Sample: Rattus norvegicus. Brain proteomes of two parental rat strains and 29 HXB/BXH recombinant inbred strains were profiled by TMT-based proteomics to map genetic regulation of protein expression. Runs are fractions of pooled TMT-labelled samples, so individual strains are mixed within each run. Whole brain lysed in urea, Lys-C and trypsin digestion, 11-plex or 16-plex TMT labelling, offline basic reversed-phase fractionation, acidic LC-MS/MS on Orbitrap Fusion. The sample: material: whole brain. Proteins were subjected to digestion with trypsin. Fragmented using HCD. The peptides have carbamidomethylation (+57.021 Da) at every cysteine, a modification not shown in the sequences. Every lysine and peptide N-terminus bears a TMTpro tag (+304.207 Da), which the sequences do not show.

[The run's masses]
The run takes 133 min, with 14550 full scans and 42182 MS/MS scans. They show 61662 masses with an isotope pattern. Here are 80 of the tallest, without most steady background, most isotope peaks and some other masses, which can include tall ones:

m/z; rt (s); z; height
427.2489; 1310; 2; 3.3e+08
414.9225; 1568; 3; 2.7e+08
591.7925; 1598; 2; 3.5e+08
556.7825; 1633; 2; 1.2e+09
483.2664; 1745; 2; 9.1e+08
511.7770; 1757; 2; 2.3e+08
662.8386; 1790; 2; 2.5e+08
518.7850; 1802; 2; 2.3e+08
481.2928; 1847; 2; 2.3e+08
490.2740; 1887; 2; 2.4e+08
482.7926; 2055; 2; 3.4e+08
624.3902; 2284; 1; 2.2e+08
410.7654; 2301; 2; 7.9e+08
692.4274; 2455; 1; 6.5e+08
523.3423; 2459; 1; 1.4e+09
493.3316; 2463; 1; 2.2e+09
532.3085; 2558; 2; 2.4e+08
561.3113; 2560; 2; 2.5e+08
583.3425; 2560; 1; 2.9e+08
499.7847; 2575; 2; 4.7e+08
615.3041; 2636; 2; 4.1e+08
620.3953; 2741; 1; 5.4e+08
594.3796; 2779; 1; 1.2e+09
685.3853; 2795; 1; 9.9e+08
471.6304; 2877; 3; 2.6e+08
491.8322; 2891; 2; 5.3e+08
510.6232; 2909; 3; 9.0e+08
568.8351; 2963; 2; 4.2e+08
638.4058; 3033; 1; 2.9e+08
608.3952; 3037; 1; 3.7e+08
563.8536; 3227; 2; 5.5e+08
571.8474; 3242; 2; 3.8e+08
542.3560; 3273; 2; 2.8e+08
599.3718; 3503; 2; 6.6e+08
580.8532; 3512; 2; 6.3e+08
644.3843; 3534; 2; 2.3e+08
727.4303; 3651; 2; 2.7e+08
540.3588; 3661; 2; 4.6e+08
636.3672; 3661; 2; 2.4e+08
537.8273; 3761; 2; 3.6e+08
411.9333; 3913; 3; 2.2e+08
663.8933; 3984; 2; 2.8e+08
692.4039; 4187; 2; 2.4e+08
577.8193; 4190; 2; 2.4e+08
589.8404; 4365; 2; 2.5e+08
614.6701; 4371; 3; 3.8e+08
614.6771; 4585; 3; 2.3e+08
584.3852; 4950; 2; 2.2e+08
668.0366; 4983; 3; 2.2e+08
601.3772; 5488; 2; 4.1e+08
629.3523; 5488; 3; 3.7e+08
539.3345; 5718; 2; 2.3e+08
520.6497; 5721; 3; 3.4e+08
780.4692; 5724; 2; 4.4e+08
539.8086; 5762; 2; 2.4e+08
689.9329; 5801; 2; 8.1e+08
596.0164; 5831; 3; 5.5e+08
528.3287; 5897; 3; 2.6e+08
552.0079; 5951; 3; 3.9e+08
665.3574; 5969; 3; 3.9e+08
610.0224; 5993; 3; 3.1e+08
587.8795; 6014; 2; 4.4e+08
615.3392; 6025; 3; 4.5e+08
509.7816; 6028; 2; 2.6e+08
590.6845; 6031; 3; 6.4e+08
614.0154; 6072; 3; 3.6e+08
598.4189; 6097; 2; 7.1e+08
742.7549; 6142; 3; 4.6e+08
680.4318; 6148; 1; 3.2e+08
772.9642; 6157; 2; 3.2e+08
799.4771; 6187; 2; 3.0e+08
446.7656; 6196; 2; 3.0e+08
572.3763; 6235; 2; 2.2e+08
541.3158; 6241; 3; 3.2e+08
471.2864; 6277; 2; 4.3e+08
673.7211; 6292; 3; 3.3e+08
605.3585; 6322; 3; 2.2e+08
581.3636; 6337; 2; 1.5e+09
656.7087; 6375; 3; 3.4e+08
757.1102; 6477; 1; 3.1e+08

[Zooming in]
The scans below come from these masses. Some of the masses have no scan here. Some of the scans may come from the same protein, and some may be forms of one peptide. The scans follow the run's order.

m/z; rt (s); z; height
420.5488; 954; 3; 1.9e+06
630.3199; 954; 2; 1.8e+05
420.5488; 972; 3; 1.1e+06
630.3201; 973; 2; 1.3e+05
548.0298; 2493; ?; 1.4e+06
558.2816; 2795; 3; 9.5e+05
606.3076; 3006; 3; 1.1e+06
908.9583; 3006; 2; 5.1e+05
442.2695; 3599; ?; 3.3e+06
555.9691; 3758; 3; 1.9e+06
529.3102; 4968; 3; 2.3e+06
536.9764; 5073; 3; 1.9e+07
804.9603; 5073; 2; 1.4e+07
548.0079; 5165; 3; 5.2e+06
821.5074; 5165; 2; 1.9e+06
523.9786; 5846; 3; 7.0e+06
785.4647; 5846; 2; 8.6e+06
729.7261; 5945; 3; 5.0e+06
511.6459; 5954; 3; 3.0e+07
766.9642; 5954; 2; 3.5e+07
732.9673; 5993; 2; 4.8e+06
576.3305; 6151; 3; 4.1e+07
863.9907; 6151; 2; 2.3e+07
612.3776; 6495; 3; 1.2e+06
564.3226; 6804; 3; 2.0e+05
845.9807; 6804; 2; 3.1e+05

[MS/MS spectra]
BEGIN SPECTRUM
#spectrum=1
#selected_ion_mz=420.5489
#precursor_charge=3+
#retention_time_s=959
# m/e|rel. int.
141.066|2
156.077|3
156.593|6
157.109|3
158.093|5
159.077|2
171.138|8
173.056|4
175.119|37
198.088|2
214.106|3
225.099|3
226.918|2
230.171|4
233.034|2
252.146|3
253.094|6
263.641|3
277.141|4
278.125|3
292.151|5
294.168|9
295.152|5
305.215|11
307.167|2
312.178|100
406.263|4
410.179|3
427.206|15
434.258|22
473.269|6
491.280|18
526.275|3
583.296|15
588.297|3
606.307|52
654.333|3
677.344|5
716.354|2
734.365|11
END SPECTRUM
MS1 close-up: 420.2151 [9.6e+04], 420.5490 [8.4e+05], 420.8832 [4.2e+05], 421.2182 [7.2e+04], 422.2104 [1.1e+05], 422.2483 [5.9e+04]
Top hit: EGDAGVDHR - 0.99
Matched peaks: 312.178 -> y2 | 606.307 -> b3 | 175.119 -> y1 | 434.258 -> b1 | 491.280 -> b2 | 583.296 -> y5 | 427.206 -> y3 | 305.215 -> tag ion | 734.365 -> b5 | 294.168 -> y2-H2O | 156.593 -> y2 2+ | 253.094 -> int(DH) | 473.269 -> b2-H2O | 677.344 -> b4 | 295.152 -> y2-NH3 | 292.151 -> y5 2+ | 158.093 -> y1-NH3 | 406.263 -> a1 | 173.056 -> int(GD) | 410.179 -> y3-NH3 | 157.109 -> y1-H2O | 214.106 -> y3 2+ | 263.641 -> y4 2+ | 526.275 -> y4 | 225.099 -> int(DH-CO) | 654.333 -> y6 | 588.297 -> b3-H2O | 716.354 -> b5-H2O

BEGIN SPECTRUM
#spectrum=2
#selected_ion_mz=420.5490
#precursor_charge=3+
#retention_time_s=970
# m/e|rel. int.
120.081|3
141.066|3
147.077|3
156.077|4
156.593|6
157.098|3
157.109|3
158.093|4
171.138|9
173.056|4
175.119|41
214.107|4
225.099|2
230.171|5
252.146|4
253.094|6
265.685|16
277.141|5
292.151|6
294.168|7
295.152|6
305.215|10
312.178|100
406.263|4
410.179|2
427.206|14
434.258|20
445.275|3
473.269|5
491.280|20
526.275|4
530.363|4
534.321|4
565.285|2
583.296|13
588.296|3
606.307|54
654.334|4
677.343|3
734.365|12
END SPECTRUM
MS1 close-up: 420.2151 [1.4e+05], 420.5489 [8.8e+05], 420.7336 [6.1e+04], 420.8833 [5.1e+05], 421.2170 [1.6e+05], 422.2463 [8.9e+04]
Same precursor as scan 1 and at about the same time. Recurring here: scan 1's y2, y2 2+, y3, y3 2+, y4, y5, y5 2+ and y6.
Top hit: EGDAGVDHR - 0.99
Matched peaks: 312.178 -> y2 | 606.307 -> b3 | 175.119 -> y1 | 491.280 -> b2 | 434.258 -> b1 | 427.206 -> y3 | 583.296 -> y5 | 734.365 -> b5 | 305.215 -> tag ion | 294.168 -> y2-H2O | 295.152 -> y2-NH3 | 156.593 -> y2 2+ | 253.094 -> int(DH) | 292.151 -> y5 2+ | 473.269 -> b2-H2O | 158.093 -> y1-NH3 | 173.056 -> int(GD) | 654.334 -> y6 | 406.263 -> a1 | 214.107 -> y3 2+ | 526.275 -> y4 | 677.343 -> b4 | 157.109 -> y1-H2O | 588.296 -> b3-H2O | 157.098 -> int(GV) | 225.099 -> int(DH-CO) | 565.285 -> y5-H2O | 410.179 -> y3-NH3

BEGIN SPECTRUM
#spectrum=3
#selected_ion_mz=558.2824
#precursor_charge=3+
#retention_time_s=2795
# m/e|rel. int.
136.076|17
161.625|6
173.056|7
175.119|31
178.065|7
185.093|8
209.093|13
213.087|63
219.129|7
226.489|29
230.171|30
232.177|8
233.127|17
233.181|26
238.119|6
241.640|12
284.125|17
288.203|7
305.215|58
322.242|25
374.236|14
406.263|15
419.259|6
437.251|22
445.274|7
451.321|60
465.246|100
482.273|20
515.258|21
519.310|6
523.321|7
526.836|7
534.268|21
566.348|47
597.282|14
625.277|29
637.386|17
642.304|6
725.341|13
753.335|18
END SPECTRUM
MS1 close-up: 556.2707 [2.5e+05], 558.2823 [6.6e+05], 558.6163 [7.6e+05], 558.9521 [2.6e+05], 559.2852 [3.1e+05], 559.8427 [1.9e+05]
Top hit: CCQPDAADK - 0.99
Matched peaks: 465.246 -> b1 | 451.321 -> y1 | 305.215 -> tag ion | 566.348 -> y2 | 625.277 -> b2 | 437.251 -> a1 | 753.335 -> b3 | 284.125 -> int(PDA) | 637.386 -> y3 | 597.282 -> a2 | 725.341 -> a3

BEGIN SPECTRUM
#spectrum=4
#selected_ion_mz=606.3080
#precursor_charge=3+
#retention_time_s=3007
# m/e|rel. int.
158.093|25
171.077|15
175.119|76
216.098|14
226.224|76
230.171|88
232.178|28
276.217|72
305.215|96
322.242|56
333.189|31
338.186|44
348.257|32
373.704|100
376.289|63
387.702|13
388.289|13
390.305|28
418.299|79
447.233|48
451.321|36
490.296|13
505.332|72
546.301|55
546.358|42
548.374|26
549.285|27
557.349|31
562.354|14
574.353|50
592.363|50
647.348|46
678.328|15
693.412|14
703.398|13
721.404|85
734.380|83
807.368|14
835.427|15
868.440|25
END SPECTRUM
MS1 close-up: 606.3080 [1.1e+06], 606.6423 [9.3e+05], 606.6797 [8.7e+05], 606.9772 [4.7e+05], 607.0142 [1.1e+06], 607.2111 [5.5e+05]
Top hit: LSSEM[Oxidation]NTSTVNSAR - 0.99
Matched peaks: 305.215 -> tag ion | 721.404 -> b4 | 734.380 -> y7 | 418.299 -> b1 | 175.119 -> y1 | 505.332 -> b2 | 546.301 -> y5 | 592.363 -> b3 | 574.353 -> b3-H2O | 447.233 -> y4 | 647.348 -> y6 | 333.189 -> y3 | 390.305 -> a1 | 158.093 -> y1-NH3 | 868.440 -> b5 | 835.427 -> y8 | 693.412 -> a4 | 216.098 -> int(NT) | 703.398 -> b4-H2O

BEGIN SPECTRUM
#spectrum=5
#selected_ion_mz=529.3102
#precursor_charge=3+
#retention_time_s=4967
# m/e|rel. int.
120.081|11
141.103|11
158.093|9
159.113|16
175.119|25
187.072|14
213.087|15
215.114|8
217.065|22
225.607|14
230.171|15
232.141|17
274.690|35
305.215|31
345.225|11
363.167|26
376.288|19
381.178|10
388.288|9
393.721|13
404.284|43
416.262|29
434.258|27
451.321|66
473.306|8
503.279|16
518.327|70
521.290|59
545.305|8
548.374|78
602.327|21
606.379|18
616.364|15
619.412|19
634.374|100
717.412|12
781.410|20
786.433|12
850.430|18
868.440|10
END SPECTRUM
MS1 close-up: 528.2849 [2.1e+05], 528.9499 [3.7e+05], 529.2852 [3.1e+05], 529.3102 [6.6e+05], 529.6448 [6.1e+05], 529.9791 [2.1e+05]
Top hit: ESLM[Oxidation]SVAPK - 0.99
Matched peaks: 634.374 -> b3 | 548.374 -> y2 | 451.321 -> y1 | 521.290 -> b2 | 274.690 -> y2 2+ | 305.215 -> tag ion | 434.258 -> b1 | 781.410 -> b4 | 619.412 -> y3 | 850.430 -> b5-H2O | 606.379 -> a3 | 503.279 -> b2-H2O | 616.364 -> b3-H2O | 717.412 -> b4-CH4SO | 868.440 -> b5

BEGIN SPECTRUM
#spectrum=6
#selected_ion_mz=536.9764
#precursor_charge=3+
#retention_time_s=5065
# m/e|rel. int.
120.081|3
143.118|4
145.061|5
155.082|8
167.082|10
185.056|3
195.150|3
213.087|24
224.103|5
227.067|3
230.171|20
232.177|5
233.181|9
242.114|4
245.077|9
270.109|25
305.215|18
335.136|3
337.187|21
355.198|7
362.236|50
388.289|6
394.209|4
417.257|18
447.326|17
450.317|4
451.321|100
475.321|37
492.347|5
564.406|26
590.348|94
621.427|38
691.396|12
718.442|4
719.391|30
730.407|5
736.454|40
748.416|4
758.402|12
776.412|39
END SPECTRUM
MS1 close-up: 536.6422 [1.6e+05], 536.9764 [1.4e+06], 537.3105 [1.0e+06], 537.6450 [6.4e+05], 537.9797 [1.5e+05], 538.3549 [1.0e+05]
Top hit: GIDEGPDGLK - 0.99
Matched peaks: 451.321 -> y1 | 590.348 -> b3 | 362.236 -> b1 | 736.454 -> y4 | 776.412 -> b5 | 621.427 -> y3 | 475.321 -> b2 | 719.391 -> b4 | 564.406 -> y2 | 270.109 -> int(GPD) | 213.087 -> int(PD) | 417.257 -> y5 2+ | 305.215 -> tag ion | 447.326 -> a2 | 758.402 -> b5-H2O | 691.396 -> a4 | 245.077 -> int(DE) | 155.082 -> int(GP) | 718.442 -> y4-H2O | 748.416 -> a5 | 227.067 -> int(DE-H2O)

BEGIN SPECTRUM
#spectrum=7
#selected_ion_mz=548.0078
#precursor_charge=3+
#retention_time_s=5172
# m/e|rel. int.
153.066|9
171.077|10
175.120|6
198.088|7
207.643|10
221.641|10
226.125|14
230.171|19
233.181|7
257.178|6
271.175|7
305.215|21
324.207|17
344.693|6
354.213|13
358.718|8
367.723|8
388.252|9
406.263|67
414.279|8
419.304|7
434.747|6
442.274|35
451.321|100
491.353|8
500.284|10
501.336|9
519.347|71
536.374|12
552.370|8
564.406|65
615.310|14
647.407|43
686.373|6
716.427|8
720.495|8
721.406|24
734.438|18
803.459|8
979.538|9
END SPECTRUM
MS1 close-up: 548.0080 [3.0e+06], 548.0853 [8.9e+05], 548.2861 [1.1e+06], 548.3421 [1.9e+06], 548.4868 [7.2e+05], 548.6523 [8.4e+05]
Top hit: TIQSSTGVIK - 0.99
Matched peaks: 451.321 -> y1 | 519.347 -> b2 | 406.263 -> b1 | 564.406 -> y2 | 647.407 -> b3 | 305.215 -> tag ion | 734.438 -> b4 | 979.538 -> b7 | 501.336 -> b2-H2O | 491.353 -> a2 | 716.427 -> b4-H2O | 803.459 -> b5-H2O | 720.495 -> y4

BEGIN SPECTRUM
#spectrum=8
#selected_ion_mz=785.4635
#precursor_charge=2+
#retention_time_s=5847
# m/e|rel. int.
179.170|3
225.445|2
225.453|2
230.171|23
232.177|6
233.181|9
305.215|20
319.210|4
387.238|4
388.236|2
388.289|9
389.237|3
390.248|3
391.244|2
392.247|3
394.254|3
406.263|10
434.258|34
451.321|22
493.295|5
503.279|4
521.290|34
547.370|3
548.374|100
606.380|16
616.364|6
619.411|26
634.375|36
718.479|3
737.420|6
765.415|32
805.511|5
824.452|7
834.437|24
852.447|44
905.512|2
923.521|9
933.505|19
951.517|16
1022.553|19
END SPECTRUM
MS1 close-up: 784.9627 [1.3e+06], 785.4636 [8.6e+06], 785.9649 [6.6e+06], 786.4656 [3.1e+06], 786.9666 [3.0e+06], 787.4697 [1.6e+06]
Relative to scan 5, the neutral mass is about 16.00 Da lighter. Shared peaks include scan 5's b1, b2, b3, y1, y2 and y3. Moved by the same mass: that scan's b4 to 765.415, b5 to 852.447.
Top hit: ESLMSVAPK - 0.99
Matched peaks: 548.374 -> y2 | 852.447 -> b5 | 634.375 -> b3 | 434.258 -> b1 | 521.290 -> b2 | 765.415 -> b4 | 619.411 -> y3 | 834.437 -> b5-H2O | 451.321 -> y1 | 305.215 -> tag ion | 1022.553 -> b7 | 933.505 -> b6-H2O | 951.517 -> b6 | 606.380 -> a3 | 406.263 -> a1 | 923.521 -> a6 | 824.452 -> a5 | 737.420 -> a4 | 616.364 -> b3-H2O | 493.295 -> a2 | 805.511 -> y5 | 503.279 -> b2-H2O | 394.254 -> y5-H2O 2+ | 718.479 -> y4

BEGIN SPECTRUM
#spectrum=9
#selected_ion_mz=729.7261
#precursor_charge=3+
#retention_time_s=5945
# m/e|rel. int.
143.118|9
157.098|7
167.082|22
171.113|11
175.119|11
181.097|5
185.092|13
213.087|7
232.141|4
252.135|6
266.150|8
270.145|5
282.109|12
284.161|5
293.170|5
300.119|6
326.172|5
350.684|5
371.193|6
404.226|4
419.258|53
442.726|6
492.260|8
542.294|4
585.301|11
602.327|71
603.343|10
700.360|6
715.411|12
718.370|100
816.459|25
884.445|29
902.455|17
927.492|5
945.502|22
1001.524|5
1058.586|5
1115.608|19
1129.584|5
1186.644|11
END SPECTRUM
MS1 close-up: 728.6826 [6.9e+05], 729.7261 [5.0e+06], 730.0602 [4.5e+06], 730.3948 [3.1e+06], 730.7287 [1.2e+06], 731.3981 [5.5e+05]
Top hit: NPSDPSVAGLETIPTATGR - 0.99
Matched peaks: 718.370 -> b4 | 602.327 -> y6 | 419.258 -> b1 | 884.445 -> b6-H2O | 816.459 -> y8 | 167.082 -> int(PS-H2O) | 945.502 -> y9 | 1115.608 -> y11 | 902.455 -> b6 | 185.092 -> int(PS) | 715.411 -> y7 | 282.109 -> int(PSD-H2O) | 1186.644 -> y12 | 171.113 -> int(VA) | 585.301 -> y6-NH3 | 175.119 -> y1 | 603.343 -> b3 | 143.118 -> int(VA-CO) | 266.150 -> int(PSV-H2O) | 157.098 -> int(PS-CO) | 213.087 -> int(DP) | 252.135 -> int(PTA-H2O) | 700.360 -> b4-H2O | 371.193 -> int(AGLE) | 300.119 -> int(PSD) | 1129.584 -> b9 | 1001.524 -> b7 | 927.492 -> y9-H2O | 284.161 -> int(PSV) | 270.145 -> int(PTA) | 1058.586 -> y10 | 404.226 -> y4 | 232.141 -> y2

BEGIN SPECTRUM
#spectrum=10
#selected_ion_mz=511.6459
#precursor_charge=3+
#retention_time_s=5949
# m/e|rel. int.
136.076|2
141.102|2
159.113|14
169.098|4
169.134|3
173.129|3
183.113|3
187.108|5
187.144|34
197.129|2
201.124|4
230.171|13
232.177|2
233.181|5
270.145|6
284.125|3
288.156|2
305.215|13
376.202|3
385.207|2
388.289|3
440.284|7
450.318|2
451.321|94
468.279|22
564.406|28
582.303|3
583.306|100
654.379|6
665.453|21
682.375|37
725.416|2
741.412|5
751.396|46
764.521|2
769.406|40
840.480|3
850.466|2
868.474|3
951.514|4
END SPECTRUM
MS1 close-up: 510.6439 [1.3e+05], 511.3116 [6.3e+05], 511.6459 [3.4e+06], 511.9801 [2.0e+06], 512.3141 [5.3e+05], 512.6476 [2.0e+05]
Top hit: YDVSVTLK - 0.99
Matched peaks: 583.306 -> b2 | 451.321 -> y1 | 751.396 -> b4-H2O | 769.406 -> b4 | 682.375 -> b3 | 564.406 -> y2 | 468.279 -> b1 | 665.453 -> y3 | 159.113 -> int(VS-CO) | 305.215 -> tag ion | 440.284 -> a1 | 654.379 -> a3 | 270.145 -> int(SVT-H2O) | 187.108 -> int(VS) | 741.412 -> a4 | 951.514 -> b6-H2O | 201.124 -> int(VT) | 169.098 -> int(VS-H2O) | 183.113 -> int(VT-H2O) | 840.480 -> a5 | 173.129 -> int(VT-CO) | 868.474 -> b5 | 850.466 -> b5-H2O | 764.521 -> y4 | 288.156 -> int(SVT) | 136.076 -> imm(Y)

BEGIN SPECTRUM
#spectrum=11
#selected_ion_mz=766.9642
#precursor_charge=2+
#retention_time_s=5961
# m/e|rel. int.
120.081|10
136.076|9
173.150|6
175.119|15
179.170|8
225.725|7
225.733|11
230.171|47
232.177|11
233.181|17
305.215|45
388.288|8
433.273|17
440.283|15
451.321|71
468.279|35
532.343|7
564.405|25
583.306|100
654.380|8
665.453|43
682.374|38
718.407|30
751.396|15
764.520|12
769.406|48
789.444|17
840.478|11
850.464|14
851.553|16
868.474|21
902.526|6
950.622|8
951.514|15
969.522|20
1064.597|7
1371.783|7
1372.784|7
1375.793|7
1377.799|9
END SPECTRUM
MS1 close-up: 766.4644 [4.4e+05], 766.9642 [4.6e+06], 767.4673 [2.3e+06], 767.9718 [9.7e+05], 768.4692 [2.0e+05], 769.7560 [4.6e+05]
Same neutral mass as scan 10, at another charge and at about the same time. Shared peaks include scan 10's b2, b3, b4, b5, y1, y2, y3 and y4.
Top hit: YDVSVTLK - 0.99
Matched peaks: 583.306 -> b2 | 451.321 -> y1 | 769.406 -> b4 | 305.215 -> tag ion | 665.453 -> y3 | 682.374 -> b3 | 468.279 -> b1 | 564.405 -> y2 | 868.474 -> b5 | 969.522 -> b6 | 851.553 -> y5 | 951.514 -> b6-H2O | 440.283 -> a1 | 751.396 -> b4-H2O | 850.464 -> b5-H2O | 764.520 -> y4 | 840.478 -> a5 | 136.076 -> imm(Y) | 654.380 -> a3 | 950.622 -> y6 | 1064.597 -> b7-H2O

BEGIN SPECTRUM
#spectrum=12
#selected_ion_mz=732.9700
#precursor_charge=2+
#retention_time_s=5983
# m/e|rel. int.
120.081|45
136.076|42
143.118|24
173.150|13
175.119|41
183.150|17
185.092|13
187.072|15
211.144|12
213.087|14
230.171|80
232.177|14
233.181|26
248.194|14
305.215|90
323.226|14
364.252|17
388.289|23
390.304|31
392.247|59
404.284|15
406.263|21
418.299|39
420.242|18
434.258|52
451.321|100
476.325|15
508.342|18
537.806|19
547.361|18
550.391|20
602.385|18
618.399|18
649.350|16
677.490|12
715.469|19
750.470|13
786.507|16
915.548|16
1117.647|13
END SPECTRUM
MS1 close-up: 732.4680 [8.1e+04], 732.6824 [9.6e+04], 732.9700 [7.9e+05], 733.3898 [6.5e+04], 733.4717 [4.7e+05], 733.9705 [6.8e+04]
Top hit: SPILAEVK - 0.99
Matched peaks: 451.321 -> y1 | 305.215 -> tag ion | 392.247 -> b1 | 550.391 -> y2 | 715.469 -> b4 | 602.385 -> b3 | 364.252 -> a1 | 915.548 -> b6 | 786.507 -> b5 | 750.470 -> y4

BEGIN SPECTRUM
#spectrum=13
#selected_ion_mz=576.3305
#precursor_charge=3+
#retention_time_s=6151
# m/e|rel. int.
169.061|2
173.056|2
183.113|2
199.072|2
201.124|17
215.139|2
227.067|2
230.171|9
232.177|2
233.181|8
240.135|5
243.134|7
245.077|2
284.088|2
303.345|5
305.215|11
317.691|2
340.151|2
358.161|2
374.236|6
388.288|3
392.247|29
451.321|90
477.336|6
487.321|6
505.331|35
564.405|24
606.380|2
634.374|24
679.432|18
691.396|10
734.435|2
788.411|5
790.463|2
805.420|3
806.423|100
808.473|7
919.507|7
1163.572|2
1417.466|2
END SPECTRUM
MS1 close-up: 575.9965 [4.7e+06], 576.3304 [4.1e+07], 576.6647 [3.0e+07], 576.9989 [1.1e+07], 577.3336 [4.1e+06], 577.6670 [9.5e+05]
Top hit: SLEGDLEDLK - 0.99
Matched peaks: 806.423 -> b5 | 451.321 -> y1 | 505.331 -> b2 | 392.247 -> b1 | 634.374 -> b3 | 564.405 -> y2 | 679.432 -> y3 | 305.215 -> tag ion | 691.396 -> b4 | 919.507 -> b6 | 243.134 -> int(LE) | 808.473 -> y4 | 487.321 -> b2-H2O | 477.336 -> a2 | 788.411 -> b5-H2O | 790.463 -> y4-H2O | 227.067 -> int(ED-H2O) | 1163.572 -> b8 | 245.077 -> int(ED) | 606.380 -> a3 | 340.151 -> int(DLE-H2O) | 215.139 -> int(LE-CO) | 173.056 -> int(GD) | 358.161 -> int(DLE)

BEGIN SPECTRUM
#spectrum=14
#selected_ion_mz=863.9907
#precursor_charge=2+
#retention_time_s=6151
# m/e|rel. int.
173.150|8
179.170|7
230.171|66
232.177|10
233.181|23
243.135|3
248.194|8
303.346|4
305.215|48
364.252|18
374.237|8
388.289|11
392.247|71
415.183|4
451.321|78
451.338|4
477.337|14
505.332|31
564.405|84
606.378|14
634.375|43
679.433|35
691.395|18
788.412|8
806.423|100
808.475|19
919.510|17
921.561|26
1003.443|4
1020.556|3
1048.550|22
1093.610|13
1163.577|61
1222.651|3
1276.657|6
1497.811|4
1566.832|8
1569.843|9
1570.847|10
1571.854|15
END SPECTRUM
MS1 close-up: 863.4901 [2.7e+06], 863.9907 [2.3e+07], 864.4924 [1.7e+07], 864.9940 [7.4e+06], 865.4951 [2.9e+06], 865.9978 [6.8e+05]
The same neutral mass as scan 13, in a different charge state and at about the same time. Recurring here: that scan's b4, b5, b6, b8, y1, y2, y3 and y4.
Top hit: SLEGDLEDLK - 0.99
Matched peaks: 806.423 -> b5 | 564.405 -> y2 | 451.321 -> y1 | 392.247 -> b1 | 1163.577 -> b8 | 305.215 -> tag ion | 634.375 -> b3 | 679.433 -> y3 | 505.332 -> b2 | 921.561 -> y5 | 1048.550 -> b7 | 808.475 -> y4 | 364.252 -> a1 | 691.395 -> b4 | 919.510 -> b6 | 477.337 -> a2 | 606.378 -> a3 | 1093.610 -> y7 | 788.412 -> b5-H2O | 1276.657 -> b9 | 415.183 -> int(LEGD) | 1020.556 -> a7 | 243.135 -> int(LE) | 1222.651 -> y8

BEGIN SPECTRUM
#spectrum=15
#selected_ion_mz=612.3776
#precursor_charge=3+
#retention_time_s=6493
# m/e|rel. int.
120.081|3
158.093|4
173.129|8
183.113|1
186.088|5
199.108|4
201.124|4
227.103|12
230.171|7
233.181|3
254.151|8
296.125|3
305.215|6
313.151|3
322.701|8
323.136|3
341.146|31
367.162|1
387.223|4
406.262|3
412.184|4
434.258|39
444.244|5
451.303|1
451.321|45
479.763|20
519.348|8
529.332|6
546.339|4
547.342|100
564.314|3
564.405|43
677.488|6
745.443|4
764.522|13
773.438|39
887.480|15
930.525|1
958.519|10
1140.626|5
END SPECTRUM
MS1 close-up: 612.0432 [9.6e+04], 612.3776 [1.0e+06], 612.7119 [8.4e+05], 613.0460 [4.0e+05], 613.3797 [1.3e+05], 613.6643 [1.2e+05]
Top hit: ELPENALSILK - 0.99
Matched peaks: 547.342 -> b2 | 451.321 -> y1 | 564.405 -> y2 | 773.438 -> b4 | 434.258 -> b1 | 341.146 -> int(PEN) | 887.480 -> b5 | 764.522 -> y4 | 227.103 -> int(PE) | 958.519 -> b6 | 519.348 -> a2 | 173.129 -> int(LS-CO) | 529.332 -> b2-H2O | 305.215 -> tag ion | 677.488 -> y3 | 186.088 -> int(NA) | 1140.626 -> b8-H2O | 201.124 -> int(LS) | 745.443 -> a4 | 158.093 -> int(NA-CO) | 412.184 -> int(PENA) | 199.108 -> int(PE-CO) | 323.136 -> int(PEN-H2O) | 406.262 -> a1 | 183.113 -> int(LS-H2O) | 930.525 -> a6

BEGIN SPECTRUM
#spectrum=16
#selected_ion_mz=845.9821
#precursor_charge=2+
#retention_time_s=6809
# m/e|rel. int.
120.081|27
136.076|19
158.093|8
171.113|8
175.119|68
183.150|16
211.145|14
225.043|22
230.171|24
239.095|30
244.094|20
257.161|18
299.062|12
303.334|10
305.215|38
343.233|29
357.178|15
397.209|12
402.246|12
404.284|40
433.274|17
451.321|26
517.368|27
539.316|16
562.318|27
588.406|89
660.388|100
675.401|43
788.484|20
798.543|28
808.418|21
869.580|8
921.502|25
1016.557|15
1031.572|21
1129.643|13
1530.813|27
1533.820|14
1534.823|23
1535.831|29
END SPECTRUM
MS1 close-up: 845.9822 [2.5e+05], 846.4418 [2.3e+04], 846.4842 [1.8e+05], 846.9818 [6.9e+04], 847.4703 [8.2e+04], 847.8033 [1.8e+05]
Top hit: QEIIQDLAAMVR - 0.99
Matched peaks: 660.388 -> y6 | 175.119 -> y1 | 675.401 -> b3 | 305.215 -> tag ion | 562.318 -> b2 | 1031.572 -> b6 | 788.484 -> b4 | 257.161 -> y2-NH3 | 433.274 -> b1 | 1016.557 -> y9 | 357.178 -> int(IQD) | 1129.643 -> y10 | 158.093 -> y1-NH3

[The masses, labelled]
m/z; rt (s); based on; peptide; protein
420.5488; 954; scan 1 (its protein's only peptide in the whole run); EGDAGVDHR; Bltp3a (rests on one peptide)
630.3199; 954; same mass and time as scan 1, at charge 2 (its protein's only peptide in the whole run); EGDAGVDHR; Bltp3a (rests on one peptide)
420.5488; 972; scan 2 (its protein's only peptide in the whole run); EGDAGVDHR; Bltp3a (rests on one peptide)
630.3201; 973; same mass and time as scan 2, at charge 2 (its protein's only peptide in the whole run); EGDAGVDHR; Bltp3a (rests on one peptide)
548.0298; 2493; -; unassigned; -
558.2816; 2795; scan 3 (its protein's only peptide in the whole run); CCQPDAADK; Rtn4r (rests on one peptide)
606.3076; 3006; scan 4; LSSEM[Oxidation]NTSTVNSAR; Lmnb1
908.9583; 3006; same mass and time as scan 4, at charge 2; LSSEM[Oxidation]NTSTVNSAR; Lmnb1
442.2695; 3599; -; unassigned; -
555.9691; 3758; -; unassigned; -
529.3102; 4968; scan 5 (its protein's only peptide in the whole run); ESLM[Oxidation]SVAPK; Abat (rests on one peptide)
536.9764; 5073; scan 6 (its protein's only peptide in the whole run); GIDEGPDGLK; Gpd1l (rests on one peptide)
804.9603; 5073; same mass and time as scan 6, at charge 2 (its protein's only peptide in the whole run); GIDEGPDGLK; Gpd1l (rests on one peptide)
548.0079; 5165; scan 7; TIQSSTGVIK; Dlgap1
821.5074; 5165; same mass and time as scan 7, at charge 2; TIQSSTGVIK; Dlgap1
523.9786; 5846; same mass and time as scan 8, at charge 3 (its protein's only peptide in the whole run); ESLMSVAPK; Abat (rests on one peptide)
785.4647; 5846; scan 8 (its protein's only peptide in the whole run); ESLMSVAPK; Abat (rests on one peptide)
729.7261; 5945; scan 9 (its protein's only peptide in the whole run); NPSDPSVAGLETIPTATGR; Tm7sf2 (rests on one peptide)
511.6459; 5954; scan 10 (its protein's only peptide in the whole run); YDVSVTLK; Scn2b (rests on one peptide)
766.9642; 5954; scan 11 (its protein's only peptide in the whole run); YDVSVTLK; Scn2b (rests on one peptide)
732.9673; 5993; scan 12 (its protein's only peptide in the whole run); SPILAEVK; Kcnh1 (rests on one peptide)
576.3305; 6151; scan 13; SLEGDLEDLK; Lmnb1
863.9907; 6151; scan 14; SLEGDLEDLK; Lmnb1
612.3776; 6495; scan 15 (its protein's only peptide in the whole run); ELPENALSILK; Tbck (rests on one peptide)
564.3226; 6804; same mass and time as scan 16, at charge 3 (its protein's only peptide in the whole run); QEIIQDLAAMVR; Ago2 (rests on one peptide)
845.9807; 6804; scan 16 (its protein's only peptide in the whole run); QEIIQDLAAMVR; Ago2 (rests on one peptide)

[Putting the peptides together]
- Scans 4, 13 and 14: 2 peptides of Lamin-B1 (Lmnb1, P70615). These scans cover residues 158-167 and 277-290 of its 587 residues.